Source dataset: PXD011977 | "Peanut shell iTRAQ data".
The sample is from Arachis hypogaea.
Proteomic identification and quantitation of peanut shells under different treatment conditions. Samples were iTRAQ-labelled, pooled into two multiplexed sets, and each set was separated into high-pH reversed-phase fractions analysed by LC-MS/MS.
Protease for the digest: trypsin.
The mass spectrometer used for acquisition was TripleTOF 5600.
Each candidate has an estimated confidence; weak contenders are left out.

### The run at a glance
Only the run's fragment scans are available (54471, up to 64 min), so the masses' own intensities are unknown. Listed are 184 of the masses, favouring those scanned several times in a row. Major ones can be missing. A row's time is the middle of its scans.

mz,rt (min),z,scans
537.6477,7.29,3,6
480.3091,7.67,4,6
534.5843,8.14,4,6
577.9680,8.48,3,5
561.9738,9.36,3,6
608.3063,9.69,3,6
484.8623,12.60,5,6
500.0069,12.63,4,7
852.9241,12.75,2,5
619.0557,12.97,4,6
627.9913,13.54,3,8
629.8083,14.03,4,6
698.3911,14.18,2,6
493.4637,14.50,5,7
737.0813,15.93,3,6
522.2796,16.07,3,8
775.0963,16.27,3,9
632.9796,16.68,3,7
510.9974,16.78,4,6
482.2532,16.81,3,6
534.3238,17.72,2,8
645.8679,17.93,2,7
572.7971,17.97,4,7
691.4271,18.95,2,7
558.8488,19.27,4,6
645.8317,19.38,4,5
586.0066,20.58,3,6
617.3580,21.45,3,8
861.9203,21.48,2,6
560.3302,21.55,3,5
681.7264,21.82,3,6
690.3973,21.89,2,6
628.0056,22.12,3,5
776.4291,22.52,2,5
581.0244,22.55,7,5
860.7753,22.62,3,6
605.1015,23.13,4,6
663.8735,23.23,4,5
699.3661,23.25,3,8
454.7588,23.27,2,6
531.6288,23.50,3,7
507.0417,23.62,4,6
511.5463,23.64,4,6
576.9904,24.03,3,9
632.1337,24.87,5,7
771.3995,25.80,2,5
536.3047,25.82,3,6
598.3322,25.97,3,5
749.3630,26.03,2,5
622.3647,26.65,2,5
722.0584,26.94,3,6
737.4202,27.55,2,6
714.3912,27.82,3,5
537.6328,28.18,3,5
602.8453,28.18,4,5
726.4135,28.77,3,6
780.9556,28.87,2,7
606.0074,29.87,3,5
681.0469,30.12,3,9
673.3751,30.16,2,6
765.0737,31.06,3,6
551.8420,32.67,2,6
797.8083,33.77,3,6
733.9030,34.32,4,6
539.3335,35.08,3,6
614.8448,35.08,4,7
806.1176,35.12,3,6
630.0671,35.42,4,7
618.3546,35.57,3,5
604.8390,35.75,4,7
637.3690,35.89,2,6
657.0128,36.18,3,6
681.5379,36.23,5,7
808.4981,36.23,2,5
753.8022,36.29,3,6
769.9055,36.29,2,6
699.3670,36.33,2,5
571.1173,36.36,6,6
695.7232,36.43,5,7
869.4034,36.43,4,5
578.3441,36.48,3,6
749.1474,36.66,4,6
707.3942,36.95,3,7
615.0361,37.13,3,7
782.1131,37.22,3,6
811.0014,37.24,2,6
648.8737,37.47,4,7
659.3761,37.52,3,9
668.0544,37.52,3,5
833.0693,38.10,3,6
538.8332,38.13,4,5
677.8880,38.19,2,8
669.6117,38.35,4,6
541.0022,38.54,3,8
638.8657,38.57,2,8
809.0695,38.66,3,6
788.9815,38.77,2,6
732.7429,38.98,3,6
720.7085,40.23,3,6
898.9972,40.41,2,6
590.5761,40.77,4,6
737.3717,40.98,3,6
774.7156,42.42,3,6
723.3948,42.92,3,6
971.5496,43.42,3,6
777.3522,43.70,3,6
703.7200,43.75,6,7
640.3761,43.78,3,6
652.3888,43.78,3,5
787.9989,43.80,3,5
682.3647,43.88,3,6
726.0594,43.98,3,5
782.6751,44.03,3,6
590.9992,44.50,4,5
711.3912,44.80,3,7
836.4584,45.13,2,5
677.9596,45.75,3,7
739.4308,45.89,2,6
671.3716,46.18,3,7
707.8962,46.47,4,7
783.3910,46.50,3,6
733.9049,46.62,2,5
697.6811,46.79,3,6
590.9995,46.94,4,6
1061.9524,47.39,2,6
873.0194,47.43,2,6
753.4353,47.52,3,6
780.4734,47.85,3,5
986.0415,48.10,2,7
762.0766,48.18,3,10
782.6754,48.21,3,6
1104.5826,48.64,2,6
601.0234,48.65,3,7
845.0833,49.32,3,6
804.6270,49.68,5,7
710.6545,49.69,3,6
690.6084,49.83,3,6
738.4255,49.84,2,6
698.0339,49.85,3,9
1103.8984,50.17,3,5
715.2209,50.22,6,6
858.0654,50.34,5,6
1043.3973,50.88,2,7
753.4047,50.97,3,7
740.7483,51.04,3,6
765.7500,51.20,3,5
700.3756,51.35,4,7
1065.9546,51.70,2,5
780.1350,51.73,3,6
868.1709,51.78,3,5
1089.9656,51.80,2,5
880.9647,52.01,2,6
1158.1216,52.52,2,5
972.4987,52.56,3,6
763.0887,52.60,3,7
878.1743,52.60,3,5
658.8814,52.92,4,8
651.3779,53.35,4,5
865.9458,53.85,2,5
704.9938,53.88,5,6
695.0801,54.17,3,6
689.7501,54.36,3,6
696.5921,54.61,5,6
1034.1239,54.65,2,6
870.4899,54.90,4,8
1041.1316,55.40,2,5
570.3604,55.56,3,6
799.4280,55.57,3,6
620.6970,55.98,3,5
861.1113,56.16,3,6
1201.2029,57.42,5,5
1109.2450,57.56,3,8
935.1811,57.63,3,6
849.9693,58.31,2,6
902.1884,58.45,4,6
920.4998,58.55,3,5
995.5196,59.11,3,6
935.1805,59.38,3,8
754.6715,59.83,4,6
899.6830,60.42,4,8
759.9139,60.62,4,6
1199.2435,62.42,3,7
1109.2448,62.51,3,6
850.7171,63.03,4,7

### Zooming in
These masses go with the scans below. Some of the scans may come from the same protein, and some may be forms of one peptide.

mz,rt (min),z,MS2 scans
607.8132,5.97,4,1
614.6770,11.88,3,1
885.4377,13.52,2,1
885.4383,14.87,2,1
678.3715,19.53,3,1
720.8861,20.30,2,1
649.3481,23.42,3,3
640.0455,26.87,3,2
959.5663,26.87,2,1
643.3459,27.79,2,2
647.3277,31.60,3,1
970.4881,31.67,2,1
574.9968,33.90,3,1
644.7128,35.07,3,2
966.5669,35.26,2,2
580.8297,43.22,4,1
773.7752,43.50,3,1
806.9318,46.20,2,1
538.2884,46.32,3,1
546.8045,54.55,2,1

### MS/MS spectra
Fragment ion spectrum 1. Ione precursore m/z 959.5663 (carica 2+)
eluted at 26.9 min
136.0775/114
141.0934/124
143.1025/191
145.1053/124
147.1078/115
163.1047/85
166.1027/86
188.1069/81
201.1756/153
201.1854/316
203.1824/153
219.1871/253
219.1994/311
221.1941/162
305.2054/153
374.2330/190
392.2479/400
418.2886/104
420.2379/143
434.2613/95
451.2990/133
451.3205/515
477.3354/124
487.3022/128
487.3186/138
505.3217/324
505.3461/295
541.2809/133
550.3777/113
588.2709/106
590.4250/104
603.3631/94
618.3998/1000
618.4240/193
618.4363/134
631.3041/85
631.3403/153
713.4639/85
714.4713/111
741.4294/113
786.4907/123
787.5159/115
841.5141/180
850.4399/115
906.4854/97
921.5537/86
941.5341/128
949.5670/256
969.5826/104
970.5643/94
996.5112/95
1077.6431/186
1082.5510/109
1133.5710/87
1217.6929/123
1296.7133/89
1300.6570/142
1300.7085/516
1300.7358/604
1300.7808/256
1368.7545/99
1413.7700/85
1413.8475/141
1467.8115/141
Candidate: (itraq8)-SLLPAYQQYVK(itraq8) (confident, 99%)
From: Importin N-terminal domain-containing protein (Ahy_B09g099703, A0A444XUK2)
Assignments:
136.0775	imm. Y
392.2479	b1
451.3205	y1
477.3354	a2
487.3186	b2-H2O
505.3217	b2
550.3777	y2
590.4250	a3
618.4240	b3
713.4639	y3
786.4907	b5
841.5141	y4
949.5670	b6
969.5826	y5
1077.6431	b7
1300.7085	y8
1368.7545	b9
1467.8115	b10

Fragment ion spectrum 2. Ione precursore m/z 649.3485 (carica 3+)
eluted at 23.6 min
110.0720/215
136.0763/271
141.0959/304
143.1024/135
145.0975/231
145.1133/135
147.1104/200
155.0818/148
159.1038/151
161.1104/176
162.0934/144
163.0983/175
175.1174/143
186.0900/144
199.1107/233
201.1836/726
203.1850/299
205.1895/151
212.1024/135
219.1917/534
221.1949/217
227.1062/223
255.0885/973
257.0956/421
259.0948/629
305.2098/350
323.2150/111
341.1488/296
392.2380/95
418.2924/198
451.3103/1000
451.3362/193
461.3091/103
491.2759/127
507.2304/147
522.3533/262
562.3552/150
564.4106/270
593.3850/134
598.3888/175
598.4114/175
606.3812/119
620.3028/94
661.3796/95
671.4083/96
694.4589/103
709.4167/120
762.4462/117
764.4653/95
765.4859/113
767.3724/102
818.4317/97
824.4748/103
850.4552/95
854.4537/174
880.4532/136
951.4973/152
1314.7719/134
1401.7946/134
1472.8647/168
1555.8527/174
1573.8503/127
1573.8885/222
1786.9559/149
Candidate: (itraq8)-LDPPHDMENAAK(itraq8) (possible, 55%); else something unlisted (possible, 45%)
From: AB hydrolase-1 domain-containing protein (Ahy_B02g057539, A0A445AC63), if the peptide is right
Assignments:
110.0720	imm. H
305.2098	intact tag
418.2924	b1
451.3103	y1
522.3533	y2
593.3850	y3
620.3028	b8++
709.4167	b4-H2O

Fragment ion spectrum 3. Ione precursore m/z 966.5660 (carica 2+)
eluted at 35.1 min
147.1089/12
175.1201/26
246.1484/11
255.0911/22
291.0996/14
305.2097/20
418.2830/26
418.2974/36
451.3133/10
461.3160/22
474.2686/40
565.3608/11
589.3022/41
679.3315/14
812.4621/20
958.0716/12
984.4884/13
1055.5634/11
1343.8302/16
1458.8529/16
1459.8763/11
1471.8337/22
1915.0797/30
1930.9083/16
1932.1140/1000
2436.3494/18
Candidate: (itraq8)-RPILIFIADDAVER (probable, 90%)
From: Acyl-activating enzyme 5, peroxisomal (Ahy_A07g032342, A0A445C6T5)
Assignments:
175.1201	y1
461.3160	b1
474.2686	y4
589.3022	y5
1343.8302	b9
1458.8529	b10
1471.8337	y13

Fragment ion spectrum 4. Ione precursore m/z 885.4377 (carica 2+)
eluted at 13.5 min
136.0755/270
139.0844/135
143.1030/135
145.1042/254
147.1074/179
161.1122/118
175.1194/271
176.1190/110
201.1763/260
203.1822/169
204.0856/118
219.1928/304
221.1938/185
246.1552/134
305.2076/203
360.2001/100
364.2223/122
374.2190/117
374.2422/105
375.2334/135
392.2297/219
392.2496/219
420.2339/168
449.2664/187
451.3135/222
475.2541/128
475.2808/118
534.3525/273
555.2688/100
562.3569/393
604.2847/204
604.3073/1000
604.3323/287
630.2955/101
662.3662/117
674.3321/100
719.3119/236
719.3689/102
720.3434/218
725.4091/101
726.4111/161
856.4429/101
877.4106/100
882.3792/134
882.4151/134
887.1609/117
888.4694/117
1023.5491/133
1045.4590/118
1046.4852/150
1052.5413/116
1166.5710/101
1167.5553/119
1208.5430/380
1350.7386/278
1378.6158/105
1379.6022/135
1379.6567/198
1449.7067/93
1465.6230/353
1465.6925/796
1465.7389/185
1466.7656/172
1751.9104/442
Candidate: (itraq8)-SGIYYYN(deam)ETQAR (confident, 98%)
From: peptide-methionine (S)-S-oxide reductase (Ahy_B03g068685, A0A445AAR3)
Assignments:
136.0755	imm. Y
175.1194	y1
246.1552	y2
374.2190	y3
392.2496	b1
449.2664	b2
475.2541	y4
534.3525	a3
562.3569	b3
604.3073	y5
725.4091	b4
882.3792	y7
888.4694	b5
1045.4590	y8
1166.5710	b7
1208.5430	y9
1378.6158	y11
1379.6567	b9-NH3

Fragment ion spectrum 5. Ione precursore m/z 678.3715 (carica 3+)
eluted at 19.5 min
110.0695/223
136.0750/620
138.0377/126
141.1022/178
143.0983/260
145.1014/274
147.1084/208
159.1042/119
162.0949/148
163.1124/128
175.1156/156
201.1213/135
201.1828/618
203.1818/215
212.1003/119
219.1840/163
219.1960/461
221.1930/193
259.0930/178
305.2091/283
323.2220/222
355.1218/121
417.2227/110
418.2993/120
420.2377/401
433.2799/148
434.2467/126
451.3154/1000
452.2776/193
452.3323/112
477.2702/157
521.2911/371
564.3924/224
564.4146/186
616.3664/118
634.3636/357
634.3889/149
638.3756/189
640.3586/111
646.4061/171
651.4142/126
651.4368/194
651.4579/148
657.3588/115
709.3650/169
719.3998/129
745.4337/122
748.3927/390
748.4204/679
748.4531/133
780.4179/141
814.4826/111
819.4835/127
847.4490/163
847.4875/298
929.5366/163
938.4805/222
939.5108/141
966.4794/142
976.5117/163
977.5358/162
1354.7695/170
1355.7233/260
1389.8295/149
Candidate: (itraq8)-DTINVEQDYSLK(itraq8) (confident, 99%)
From: phosphatidate phosphatase (Ahy_B02g059221, A0A445AGE6)
Assignments:
136.0750	imm. Y
305.2091	intact tag
420.2377	b1
451.3154	y1
521.2911	b2
564.3924	y2
616.3664	b3-H2O
634.3636	b3
651.4368	y3
748.3927	y10-NH3++
748.4204	b4
814.4826	y4
819.4835	a5
847.4875	b5
929.5366	y5
976.5117	b6

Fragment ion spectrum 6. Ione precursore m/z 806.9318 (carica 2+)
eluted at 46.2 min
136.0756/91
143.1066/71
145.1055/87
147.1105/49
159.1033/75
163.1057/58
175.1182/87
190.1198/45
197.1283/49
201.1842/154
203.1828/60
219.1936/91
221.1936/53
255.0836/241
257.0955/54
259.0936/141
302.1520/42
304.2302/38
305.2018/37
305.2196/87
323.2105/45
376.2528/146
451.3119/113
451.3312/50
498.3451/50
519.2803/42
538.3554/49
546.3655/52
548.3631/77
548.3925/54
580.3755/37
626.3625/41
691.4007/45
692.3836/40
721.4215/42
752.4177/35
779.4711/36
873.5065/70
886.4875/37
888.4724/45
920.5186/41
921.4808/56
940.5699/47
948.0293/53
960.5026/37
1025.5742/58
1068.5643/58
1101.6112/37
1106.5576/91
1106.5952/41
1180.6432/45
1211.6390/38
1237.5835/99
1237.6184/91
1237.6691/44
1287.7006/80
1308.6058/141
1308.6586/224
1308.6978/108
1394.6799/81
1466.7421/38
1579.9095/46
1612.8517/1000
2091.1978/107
Candidate: (itraq8)-AMGEDLFWAIR (probable, 90%)
From: a variant or close relative of FAD-binding PCMH-type domain-containing protein (Ahy_Scaffold6g107927, A0A444WNX9)
Assignments:
175.1182	y1
376.2528	b1
692.3836	y5
921.4808	b6
1106.5576	y9
1237.6184	y10
1612.8517	precursor

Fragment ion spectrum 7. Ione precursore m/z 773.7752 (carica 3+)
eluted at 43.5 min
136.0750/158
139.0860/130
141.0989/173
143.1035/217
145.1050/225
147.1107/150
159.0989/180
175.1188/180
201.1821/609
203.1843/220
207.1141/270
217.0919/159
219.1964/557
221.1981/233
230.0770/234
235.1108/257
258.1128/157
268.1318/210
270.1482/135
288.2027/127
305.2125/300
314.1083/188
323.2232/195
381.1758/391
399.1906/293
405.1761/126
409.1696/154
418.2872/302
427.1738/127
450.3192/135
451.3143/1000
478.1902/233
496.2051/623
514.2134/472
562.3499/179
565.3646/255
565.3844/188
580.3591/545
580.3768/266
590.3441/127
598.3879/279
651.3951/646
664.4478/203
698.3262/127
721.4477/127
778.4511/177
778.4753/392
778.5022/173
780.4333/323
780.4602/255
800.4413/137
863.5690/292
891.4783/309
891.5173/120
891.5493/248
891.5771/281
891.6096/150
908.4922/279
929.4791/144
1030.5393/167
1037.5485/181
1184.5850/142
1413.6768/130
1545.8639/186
Candidate: (itraq8)-IFVGGLPSTITESDFK(itraq8) (confident, 99%)
From: RRM domain-containing protein (Ahy_A01g004637, A0A445EWP2)
Assignments:
305.2125	intact tag
418.2872	b1
451.3143	y1
565.3646	b2
580.3768	y2-H2O
598.3879	y2
721.4477	b4
778.4753	b5
800.4413	y4
891.5493	b6
929.4791	y5
1030.5393	y6

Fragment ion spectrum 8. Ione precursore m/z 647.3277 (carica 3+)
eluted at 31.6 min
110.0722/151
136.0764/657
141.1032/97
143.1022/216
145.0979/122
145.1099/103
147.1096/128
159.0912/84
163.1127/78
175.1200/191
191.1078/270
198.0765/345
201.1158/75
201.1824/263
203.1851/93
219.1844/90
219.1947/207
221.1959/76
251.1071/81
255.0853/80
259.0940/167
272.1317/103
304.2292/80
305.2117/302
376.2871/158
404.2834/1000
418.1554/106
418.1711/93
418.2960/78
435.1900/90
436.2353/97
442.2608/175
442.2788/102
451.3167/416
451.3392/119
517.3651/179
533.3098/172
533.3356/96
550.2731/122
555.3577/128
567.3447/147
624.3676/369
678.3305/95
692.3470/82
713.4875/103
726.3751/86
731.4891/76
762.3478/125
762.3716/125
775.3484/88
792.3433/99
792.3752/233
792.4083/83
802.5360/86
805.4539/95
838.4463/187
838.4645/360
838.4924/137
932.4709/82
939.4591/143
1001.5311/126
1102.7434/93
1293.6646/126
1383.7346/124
Candidate: (itraq8)-VYGVDYFNQNFNR (confident, 99%)
From: FAD-binding PCMH-type domain-containing protein (Ahy_Scaffold6g107927, A0A444WNX9)
Assignments:
136.0764	imm. Y
175.1200	y1
272.1317	y2-NH3
305.2117	intact tag
376.2871	a1
404.2834	b1
435.1900	int(YGVD)
436.2353	y3
550.2731	y4
567.3447	b2
624.3676	b3
678.3305	y5
775.3484	y6-NH3
792.3752	y6
838.4645	b5
939.4591	y7
1001.5311	b6

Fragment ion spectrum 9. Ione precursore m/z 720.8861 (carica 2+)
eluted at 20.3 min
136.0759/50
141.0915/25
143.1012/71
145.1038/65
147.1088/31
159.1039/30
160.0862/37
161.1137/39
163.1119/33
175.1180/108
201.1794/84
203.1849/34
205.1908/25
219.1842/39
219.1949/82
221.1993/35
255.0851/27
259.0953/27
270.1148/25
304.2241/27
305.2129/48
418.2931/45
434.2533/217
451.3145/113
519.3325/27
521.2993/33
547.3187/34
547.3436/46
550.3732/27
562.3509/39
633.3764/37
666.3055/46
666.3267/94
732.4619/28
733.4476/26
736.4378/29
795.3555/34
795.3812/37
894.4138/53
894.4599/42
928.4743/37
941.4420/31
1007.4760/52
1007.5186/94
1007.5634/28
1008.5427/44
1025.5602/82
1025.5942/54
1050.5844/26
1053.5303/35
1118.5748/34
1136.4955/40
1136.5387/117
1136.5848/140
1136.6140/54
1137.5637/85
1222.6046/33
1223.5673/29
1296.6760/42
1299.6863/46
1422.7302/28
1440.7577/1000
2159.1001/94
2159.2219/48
Candidate: (itraq8)-EIVEGFASER (confident, 99%)
From: Haloalkane dehalogenase (Ahy_B09g094671, A0A444XC47)
Assignments:
175.1180	y1
305.2129	intact tag
434.2533	b1
547.3436	b2
666.3267	y6
795.3555	y7
894.4138	y8
1007.5186	y9
1050.5844	b7
1440.7577	precursor

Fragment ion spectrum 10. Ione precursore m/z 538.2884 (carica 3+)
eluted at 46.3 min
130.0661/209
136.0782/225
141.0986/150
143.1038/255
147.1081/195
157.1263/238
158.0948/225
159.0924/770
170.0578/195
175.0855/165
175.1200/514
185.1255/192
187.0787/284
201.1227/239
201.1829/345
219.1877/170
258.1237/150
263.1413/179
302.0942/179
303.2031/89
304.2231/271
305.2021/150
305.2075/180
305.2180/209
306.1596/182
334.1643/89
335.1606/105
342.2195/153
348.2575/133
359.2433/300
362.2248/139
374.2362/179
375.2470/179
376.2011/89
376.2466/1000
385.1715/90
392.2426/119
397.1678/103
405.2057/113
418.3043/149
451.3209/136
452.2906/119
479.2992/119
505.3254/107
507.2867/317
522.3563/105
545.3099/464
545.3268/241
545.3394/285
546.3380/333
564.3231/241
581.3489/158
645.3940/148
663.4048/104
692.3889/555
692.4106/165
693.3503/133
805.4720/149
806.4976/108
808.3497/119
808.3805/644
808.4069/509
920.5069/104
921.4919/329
The same neutral mass as scan 6, at another charge and at about the same time. Recurring here: that scan's b1, y1 and y5.
Candidate: (itraq8)-AMGEDLFWAIR (confident, 99%)
From: a variant or close relative of FAD-binding PCMH-type domain-containing protein (Ahy_Scaffold6g107927, A0A444WNX9)
Assignments:
158.0948	y1-NH3
159.0924	imm. W
175.1200	y1
342.2195	y3-NH3
348.2575	a1
359.2433	y3
376.2466	b1
479.2992	a2
507.2867	b2
545.3268	y4
692.3889	y5
693.3503	b4
805.4720	y6
808.3805	b5
920.5069	y7

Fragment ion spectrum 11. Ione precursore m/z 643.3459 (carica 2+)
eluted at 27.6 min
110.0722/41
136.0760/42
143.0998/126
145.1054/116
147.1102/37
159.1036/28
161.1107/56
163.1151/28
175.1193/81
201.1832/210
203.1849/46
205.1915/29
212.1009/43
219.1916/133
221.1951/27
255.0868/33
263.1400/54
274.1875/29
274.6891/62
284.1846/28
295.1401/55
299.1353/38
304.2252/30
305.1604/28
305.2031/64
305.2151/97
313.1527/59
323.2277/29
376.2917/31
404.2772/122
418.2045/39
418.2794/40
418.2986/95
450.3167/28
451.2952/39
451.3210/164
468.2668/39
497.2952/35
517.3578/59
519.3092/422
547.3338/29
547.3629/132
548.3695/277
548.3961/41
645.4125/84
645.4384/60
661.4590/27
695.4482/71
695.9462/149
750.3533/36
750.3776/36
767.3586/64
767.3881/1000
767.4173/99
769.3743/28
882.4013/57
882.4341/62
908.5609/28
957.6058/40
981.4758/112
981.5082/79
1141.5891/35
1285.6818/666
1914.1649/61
Candidate: (itraq8)-VDPSNFFR (probable, 85%); else something unlisted (unlikely, 15%)
From: FAD-binding PCMH-type domain-containing protein (Ahy_Scaffold6g107927, A0A444WNX9)
Assignments:
175.1193	y1
299.1353	int(PSN)
305.1604	y2-NH3
305.2151	intact tag
376.2917	a1
404.2772	b1
519.3092	b2
750.3533	y6-NH3
767.3881	y6
882.4013	y7
1285.6818	precursor

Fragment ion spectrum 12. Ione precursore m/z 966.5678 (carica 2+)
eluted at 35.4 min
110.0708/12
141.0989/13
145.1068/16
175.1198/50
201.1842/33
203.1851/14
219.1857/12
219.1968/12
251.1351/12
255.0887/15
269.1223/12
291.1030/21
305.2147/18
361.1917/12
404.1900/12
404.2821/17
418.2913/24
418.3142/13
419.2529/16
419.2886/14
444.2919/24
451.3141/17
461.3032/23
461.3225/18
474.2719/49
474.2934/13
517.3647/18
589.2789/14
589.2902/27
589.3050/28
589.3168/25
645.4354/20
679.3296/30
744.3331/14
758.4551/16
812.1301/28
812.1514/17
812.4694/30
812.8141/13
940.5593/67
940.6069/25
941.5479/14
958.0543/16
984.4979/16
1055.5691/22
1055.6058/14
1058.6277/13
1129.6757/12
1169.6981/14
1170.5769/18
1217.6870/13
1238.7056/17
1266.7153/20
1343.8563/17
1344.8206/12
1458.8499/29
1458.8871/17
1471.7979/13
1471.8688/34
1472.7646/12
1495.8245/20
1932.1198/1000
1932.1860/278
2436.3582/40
Same precursor as scan 3 and at about the same time. Recurring here: that scan's b1, b9, b10, y1, y4 and y5.
Candidate: (itraq8)-RPILIFIADDAVER (probable, 90%)
From: Acyl-activating enzyme 5, peroxisomal (Ahy_A07g032342, A0A445C6T5)
Assignments:
175.1198	y1
305.2147	intact tag
461.3225	b1
474.2719	y4
589.2902	y5
958.0543	precursor-NH3++
1343.8563	b9
1458.8499	b10
1471.7979	y13
1932.1198	precursor

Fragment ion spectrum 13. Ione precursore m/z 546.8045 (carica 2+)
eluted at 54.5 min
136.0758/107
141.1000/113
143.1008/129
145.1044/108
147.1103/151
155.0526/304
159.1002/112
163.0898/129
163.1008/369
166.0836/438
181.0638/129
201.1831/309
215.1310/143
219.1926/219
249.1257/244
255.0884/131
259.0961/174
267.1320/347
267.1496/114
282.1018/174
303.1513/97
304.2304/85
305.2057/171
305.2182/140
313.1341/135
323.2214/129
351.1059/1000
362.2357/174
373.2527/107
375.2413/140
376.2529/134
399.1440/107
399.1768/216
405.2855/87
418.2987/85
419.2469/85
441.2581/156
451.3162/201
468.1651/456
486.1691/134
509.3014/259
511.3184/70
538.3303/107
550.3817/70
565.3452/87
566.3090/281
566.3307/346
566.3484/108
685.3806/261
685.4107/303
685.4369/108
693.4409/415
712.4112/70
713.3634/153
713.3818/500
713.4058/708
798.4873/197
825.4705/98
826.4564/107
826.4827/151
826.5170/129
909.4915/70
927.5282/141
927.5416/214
Candidate: (itraq8)-GFGFITF (confident, 98%)
From: RRM domain-containing protein (Ahy_A01g004637, A0A445EWP2)
Assignments:
166.0836	y1
249.1257	y2-H2O
267.1320	y2
362.2357	b1
509.3014	b2
538.3303	a3
566.3307	b3
713.3634	y6-H2O
713.3818	b4
798.4873	a5
826.4827	b5
927.5282	b6

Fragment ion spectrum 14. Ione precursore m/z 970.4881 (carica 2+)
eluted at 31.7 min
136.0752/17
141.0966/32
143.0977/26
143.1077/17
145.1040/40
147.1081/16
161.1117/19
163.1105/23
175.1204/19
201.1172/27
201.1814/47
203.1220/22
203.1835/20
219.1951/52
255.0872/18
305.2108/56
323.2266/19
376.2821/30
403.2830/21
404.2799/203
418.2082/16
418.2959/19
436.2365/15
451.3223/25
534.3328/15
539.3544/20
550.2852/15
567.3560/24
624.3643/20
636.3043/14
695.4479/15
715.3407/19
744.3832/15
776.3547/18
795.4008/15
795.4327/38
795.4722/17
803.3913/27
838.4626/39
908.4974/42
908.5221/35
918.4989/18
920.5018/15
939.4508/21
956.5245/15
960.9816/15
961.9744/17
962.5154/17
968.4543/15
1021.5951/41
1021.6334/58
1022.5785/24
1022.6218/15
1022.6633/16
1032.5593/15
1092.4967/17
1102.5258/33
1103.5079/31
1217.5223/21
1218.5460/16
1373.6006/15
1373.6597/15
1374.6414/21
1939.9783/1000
Same neutral mass as scan 8, at another charge and at about the same time. The peaks in common include that scan's b1, b3, b5, y1, y3 and y7.
Candidate: (itraq8)-VYGVDYFNQNFNR (confident, 99%)
From: FAD-binding PCMH-type domain-containing protein (Ahy_Scaffold6g107927, A0A444WNX9)
Assignments:
136.0752	imm. Y
175.1204	y1
305.2108	intact tag
376.2821	a1
404.2799	b1
436.2365	y3
539.3544	a2
624.3643	b3
838.4626	b5
939.4508	y7
961.9744	precursor-NH3++
1102.5258	y8
1217.5223	y9
1373.6006	y11
1373.6597	b9-NH3

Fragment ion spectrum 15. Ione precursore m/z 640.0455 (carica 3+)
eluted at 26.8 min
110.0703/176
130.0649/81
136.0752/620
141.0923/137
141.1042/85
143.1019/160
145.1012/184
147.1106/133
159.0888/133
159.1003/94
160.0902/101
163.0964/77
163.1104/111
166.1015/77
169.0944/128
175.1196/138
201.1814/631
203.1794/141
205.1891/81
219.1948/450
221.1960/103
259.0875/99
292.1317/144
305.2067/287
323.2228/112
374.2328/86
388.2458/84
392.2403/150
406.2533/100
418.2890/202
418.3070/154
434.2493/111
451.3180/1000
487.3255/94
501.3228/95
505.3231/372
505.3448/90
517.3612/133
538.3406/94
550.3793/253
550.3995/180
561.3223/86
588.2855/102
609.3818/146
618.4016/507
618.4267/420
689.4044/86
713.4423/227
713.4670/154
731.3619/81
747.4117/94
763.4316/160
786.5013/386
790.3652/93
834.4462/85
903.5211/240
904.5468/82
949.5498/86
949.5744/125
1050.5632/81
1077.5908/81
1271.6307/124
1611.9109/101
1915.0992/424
The same neutral mass as scan 1, at another charge and at about the same time. Shared peaks include scan 1's b1, b2, b5, b6, y1 and y2.
Candidate: (itraq8)-SLLPAYQQYVK(itraq8) (confident, 99%)
From: Importin N-terminal domain-containing protein (Ahy_B09g099703, A0A444XUK2)
Assignments:
136.0752	imm. Y
305.2067	intact tag
392.2403	b1
451.3180	y1
487.3255	b2-H2O
505.3231	b2
550.3793	y2
618.4016	b3
713.4423	y3
786.5013	b5
949.5744	b6

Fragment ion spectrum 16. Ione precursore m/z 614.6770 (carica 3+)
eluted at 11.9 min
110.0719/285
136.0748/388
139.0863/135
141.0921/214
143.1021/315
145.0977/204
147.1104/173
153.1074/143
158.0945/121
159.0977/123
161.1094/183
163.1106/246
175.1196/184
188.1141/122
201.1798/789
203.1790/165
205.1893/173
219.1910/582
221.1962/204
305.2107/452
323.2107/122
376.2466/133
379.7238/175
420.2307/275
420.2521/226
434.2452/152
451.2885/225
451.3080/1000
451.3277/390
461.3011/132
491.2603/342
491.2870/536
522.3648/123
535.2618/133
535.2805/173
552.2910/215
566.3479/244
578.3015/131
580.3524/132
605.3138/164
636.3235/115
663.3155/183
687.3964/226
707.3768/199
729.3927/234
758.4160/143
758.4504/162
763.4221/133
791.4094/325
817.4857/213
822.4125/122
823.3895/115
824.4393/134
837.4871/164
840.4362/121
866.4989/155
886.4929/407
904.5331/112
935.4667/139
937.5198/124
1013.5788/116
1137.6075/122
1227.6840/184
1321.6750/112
Candidate: (itraq8)-ADPVAAGVQYDK(itraq8) (probable, 90%)
From: Importin N-terminal domain-containing protein (Ahy_B09g099703, A0A444XUK2)
Assignments:
136.0748	imm. Y
305.2107	intact tag
376.2466	b1
420.2307	y4-H2O++
566.3479	y2
687.3964	b4
840.4362	y4-NH3
886.4929	b7
1137.6075	y8-H2O

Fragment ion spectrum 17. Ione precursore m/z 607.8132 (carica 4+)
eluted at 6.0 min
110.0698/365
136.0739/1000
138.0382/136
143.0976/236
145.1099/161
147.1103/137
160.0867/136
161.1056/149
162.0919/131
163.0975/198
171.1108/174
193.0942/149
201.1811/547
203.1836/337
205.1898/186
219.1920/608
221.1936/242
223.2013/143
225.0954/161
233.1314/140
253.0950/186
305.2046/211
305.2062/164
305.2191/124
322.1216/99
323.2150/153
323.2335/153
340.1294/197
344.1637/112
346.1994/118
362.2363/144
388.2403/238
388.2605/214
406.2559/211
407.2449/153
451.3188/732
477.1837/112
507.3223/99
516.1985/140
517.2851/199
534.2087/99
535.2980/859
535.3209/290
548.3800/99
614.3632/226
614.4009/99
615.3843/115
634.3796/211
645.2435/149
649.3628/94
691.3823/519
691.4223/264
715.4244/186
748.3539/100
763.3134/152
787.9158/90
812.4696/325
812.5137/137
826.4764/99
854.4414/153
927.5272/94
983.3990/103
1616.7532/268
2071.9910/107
Candidate: (itraq8)-TEVGYTQGHSHDPTYK(itraq8) (confident, 99%)
From: peptide-methionine (S)-S-oxide reductase (Ahy_B03g068685, A0A445AAR3)
Assignments:
110.0698	imm. H
136.0739	imm. Y
406.2559	b1
451.3188	y1
477.1837	int(HSHD)
517.2851	b2-H2O
535.2980	b2
634.3796	b3
691.3823	b4
715.4244	y3
812.4696	y4
854.4414	b5
927.5272	y5
1616.7532	b12

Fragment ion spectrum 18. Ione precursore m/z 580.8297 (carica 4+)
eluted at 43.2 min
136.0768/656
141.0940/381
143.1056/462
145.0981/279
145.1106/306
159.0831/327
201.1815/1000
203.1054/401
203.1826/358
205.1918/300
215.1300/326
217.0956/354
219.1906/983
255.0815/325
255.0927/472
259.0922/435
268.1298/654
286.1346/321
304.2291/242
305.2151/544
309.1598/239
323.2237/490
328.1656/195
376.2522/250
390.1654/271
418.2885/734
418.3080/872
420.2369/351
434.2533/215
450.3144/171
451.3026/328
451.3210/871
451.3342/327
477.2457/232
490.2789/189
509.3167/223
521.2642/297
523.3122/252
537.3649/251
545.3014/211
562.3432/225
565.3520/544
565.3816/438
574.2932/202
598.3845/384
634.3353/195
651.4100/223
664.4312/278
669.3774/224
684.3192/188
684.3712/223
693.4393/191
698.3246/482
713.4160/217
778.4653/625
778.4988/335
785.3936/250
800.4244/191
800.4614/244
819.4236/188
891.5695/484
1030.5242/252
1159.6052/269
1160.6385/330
Candidate: (itraq8)-IFVGGLPSTITESDFK(itraq8) with an M+1 precursor (confident, 99%)
From: RRM domain-containing protein (Ahy_A01g004637, A0A445EWP2)
Assignments:
418.2885	b1
451.3210	y1
537.3649	a2
598.3845	y2
664.4312	b3
713.4160	y3
778.4653	b5
800.4614	y4
819.4236	y13-H2O++
891.5695	b6
1030.5242	y6

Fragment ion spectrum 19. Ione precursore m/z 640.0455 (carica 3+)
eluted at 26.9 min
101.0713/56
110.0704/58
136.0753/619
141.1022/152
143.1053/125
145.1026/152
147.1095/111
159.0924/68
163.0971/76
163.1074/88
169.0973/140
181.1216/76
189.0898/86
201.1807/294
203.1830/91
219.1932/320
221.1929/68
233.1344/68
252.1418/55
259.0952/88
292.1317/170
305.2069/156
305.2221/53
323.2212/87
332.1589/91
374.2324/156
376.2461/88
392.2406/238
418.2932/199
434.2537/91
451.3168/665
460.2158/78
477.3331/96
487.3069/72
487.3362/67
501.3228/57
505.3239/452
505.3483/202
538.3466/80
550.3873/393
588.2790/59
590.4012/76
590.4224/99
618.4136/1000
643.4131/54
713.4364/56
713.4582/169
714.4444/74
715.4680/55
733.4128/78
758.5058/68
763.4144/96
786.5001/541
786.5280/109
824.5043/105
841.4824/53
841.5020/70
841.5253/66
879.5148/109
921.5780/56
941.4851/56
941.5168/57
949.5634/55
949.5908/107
The same precursor as scan 15 and at about the same time. The peaks in common include that scan's b1, b2, b3, b5, b6, y1, y2 and y3.
Candidate: (itraq8)-SLLPAYQQYVK(itraq8) (confident, 99%)
From: Importin N-terminal domain-containing protein (Ahy_B09g099703, A0A444XUK2)
Assignments:
101.0713	imm. Q
136.0753	imm. Y
141.1022	int(PA-CO)
169.0973	int(PA)
332.1589	int(PAY)
392.2406	b1
451.3168	y1
460.2158	int(PAYQ)
477.3331	a2
505.3239	b2
550.3873	y2
588.2790	int(PAYQQ)
590.4224	a3
618.4136	b3
713.4582	y3
715.4680	b4
758.5058	a5
786.5001	b5
841.5020	y4
949.5634	b6

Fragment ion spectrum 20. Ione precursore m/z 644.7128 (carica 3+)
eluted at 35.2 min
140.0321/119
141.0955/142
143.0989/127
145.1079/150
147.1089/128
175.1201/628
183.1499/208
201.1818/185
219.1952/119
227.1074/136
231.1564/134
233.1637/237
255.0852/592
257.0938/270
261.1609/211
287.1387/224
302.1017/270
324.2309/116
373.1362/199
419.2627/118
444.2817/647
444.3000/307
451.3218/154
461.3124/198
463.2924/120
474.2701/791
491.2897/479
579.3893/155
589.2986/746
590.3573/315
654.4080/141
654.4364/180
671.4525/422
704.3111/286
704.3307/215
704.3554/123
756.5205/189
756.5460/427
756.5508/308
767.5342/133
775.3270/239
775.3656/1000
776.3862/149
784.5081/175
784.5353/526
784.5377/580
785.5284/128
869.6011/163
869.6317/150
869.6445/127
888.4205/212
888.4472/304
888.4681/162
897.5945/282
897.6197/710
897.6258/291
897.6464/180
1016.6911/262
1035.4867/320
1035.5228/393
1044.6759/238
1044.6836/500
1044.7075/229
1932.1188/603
The same neutral mass as scan 3, at another charge and at about the same time. Recurring here: that scan's b1, y1, y4 and y5.
Candidate: (itraq8)-RPILIFIADDAVER (confident, 99%)
From: Acyl-activating enzyme 5, peroxisomal (Ahy_A07g032342, A0A445C6T5)
Assignments:
175.1201	y1
231.1564	b1++
287.1387	y2-NH3
302.1017	int(ADD)
324.2309	int(PIL)
373.1362	int(ADDA)
461.3124	b1
474.2701	y4
579.3893	b7++
589.2986	y5
654.4364	b3-NH3
671.4525	b3
704.3307	y6
756.5460	a4
775.3656	y7
784.5353	b4
869.6317	a5
888.4472	y8
897.6197	b5
1016.6911	a6
1035.5228	y9
1044.6836	b6
1932.1188	precursor

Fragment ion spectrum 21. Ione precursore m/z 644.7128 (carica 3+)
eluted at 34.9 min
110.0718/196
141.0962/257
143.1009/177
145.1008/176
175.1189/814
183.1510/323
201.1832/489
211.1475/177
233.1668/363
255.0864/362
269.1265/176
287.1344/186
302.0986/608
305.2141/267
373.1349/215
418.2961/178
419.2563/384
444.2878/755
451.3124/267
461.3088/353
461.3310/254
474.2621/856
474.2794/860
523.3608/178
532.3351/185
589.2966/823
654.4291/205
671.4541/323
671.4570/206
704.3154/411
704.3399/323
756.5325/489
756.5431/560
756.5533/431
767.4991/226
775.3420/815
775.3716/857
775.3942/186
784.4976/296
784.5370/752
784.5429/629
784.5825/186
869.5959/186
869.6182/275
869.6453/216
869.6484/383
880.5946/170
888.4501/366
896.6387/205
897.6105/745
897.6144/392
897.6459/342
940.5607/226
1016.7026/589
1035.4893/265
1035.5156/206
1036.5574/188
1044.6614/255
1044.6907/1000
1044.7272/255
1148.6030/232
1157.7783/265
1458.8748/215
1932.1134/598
The same precursor as scan 20 and at about the same time. Recurring here: scan 20's b6, y1, y4, y5, y6, y7, y8 and y9.
Candidate: (itraq8)-RPILIFIADDAVER (confident, 99%)
From: Acyl-activating enzyme 5, peroxisomal (Ahy_A07g032342, A0A445C6T5)
Assignments:
175.1189	y1
287.1344	y2-NH3
302.0986	int(ADD)
305.2141	intact tag
373.1349	int(ADDA)
461.3088	b1
474.2621	y4
589.2966	y5
654.4291	b3-NH3
671.4541	b3
704.3154	y6
756.5431	a4
767.4991	b4-NH3
775.3716	y7
784.5370	b4
880.5946	b5-NH3
888.4501	y8
897.6144	b5
1016.7026	a6
1035.5156	y9
1044.6907	b6
1148.6030	y10
1157.7783	b7
1458.8748	b10

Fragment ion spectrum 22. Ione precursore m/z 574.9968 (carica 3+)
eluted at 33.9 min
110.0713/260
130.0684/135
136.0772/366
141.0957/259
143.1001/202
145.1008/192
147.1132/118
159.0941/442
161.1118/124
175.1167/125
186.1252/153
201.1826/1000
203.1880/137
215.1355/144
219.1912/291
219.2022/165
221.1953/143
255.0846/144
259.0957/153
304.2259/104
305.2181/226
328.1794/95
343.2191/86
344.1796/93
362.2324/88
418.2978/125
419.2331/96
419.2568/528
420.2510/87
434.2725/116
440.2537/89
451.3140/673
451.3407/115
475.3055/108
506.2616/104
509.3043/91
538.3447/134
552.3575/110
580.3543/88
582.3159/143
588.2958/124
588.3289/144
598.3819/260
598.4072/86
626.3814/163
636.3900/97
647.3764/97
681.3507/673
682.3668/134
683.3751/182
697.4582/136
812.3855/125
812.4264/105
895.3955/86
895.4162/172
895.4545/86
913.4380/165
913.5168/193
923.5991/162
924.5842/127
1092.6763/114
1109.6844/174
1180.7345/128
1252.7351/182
Candidate: (itraq8)-NFDMTIVFK(itraq8) (confident, 99%)
From: FACT complex subunit (Ahy_B03g062913, A0A444ZVS2)
Assignments:
419.2568	b1
451.3140	y1
598.3819	y2
681.3507	b3
697.4582	y3
812.3855	b4
895.4162	b5-H2O
913.4380	b5

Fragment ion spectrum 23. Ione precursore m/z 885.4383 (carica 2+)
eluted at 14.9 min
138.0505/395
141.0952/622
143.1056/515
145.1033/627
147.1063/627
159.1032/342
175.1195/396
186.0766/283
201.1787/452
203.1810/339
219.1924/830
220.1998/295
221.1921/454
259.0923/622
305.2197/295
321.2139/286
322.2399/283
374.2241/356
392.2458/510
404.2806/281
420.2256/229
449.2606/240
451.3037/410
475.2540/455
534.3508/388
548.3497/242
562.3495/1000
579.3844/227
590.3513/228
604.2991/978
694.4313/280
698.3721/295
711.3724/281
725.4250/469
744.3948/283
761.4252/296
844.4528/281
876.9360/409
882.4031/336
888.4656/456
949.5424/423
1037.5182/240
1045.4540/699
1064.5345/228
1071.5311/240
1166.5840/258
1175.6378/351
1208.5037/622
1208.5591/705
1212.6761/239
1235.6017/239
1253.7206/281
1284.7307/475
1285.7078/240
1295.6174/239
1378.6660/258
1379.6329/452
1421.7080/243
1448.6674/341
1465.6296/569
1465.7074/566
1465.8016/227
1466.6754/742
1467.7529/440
Same precursor as scan 4. The peaks in common include scan 4's b3, b4, b5, b7, y1, y4, y5 and y8.
Candidate: (itraq8)-SGIYYYN(deam)ETQAR (confident, 99%)
From: peptide-methionine (S)-S-oxide reductase (Ahy_B03g068685, A0A445AAR3)
Assignments:
175.1195	y1
392.2458	b1
449.2606	b2
475.2540	y4
534.3508	a3
562.3495	b3
604.2991	y5
725.4250	b4
876.9360	precursor-NH3++
882.4031	y7
888.4656	b5
1045.4540	y8
1166.5840	b7
1208.5037	y9
1295.6174	b8
1378.6660	b9-H2O
1379.6329	b9-NH3

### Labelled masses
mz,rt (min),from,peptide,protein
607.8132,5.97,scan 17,(itraq8)-TEVGYTQGHSHDPTYK(itraq8),peptide-methionine (S)-S-oxide reductase (A0A445AAR3)
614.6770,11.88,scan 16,(itraq8)-ADPVAAGVQYDK(itraq8),Importin N-terminal domain-containing protein (A0A444XUK2)
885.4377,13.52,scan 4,(itraq8)-SGIYYYN(deam)ETQAR,peptide-methionine (S)-S-oxide reductase (A0A445AAR3)
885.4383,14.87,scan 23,(itraq8)-SGIYYYN(deam)ETQAR,peptide-methionine (S)-S-oxide reductase (A0A445AAR3)
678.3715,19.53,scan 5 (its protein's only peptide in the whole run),(itraq8)-DTINVEQDYSLK(itraq8),phosphatidate phosphatase (A0A445AGE6) (rests on one peptide)
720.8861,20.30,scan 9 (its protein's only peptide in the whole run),(itraq8)-EIVEGFASER,Haloalkane dehalogenase (A0A444XC47) (rests on one peptide)
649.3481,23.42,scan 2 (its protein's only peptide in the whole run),(itraq8)-LDPPHDMENAAK(itraq8) (uncertain),"AB hydrolase-1 domain-containing protein (A0A445AC63), if the peptide is right (rests on one peptide)"
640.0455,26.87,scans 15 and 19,(itraq8)-SLLPAYQQYVK(itraq8),Importin N-terminal domain-containing protein (A0A444XUK2)
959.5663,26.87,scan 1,(itraq8)-SLLPAYQQYVK(itraq8),Importin N-terminal domain-containing protein (A0A444XUK2)
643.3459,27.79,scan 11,(itraq8)-VDPSNFFR,FAD-binding PCMH-type domain-containing protein (A0A444WNX9)
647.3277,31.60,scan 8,(itraq8)-VYGVDYFNQNFNR,FAD-binding PCMH-type domain-containing protein (A0A444WNX9)
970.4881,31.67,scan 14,(itraq8)-VYGVDYFNQNFNR,FAD-binding PCMH-type domain-containing protein (A0A444WNX9)
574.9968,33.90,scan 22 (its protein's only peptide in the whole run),(itraq8)-NFDMTIVFK(itraq8),FACT complex subunit (A0A444ZVS2) (rests on one peptide)
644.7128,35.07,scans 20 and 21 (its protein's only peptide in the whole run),(itraq8)-RPILIFIADDAVER,"Acyl-activating enzyme 5, peroxisomal (A0A445C6T5) (rests on one peptide)"
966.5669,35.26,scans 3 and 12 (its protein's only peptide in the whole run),(itraq8)-RPILIFIADDAVER,"Acyl-activating enzyme 5, peroxisomal (A0A445C6T5) (rests on one peptide)"
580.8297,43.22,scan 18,(itraq8)-IFVGGLPSTITESDFK(itraq8) with an M+1 precursor,RRM domain-containing protein (A0A445EWP2)
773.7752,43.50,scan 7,(itraq8)-IFVGGLPSTITESDFK(itraq8),RRM domain-containing protein (A0A445EWP2)
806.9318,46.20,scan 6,(itraq8)-AMGEDLFWAIR,a variant or close relative of FAD-binding PCMH-type domain-containing protein (A0A444WNX9)
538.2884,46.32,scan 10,(itraq8)-AMGEDLFWAIR,a variant or close relative of FAD-binding PCMH-type domain-containing protein (A0A444WNX9)
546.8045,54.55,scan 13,(itraq8)-GFGFITF,RRM domain-containing protein (A0A445EWP2)

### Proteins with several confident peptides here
- Scans 1, 15, 16 and 19: 2 peptides of Importin N-terminal domain-containing protein (Ahy_B09g099703, A0A444XUK2). These scans cover residues 136-146 and 708-719 of its 976 residues.
- Scans 4, 17 and 23: 2 peptides of peptide-methionine (S)-S-oxide reductase (Ahy_B03g068685, A0A445AAR3). These scans cover residues 49-64 and 117-128 of its 190 residues.
- Scans 6, 8, 10, 11 and 14: 3 peptides of FAD-binding PCMH-type domain-containing protein (Ahy_Scaffold6g107927, A0A444WNX9) or of its close relatives.
- Scans 7, 13 and 18: 2 peptides of RRM domain-containing protein (Ahy_A01g004637, A0A445EWP2). These scans cover residues 122-137 and 162-168 of its 556 residues.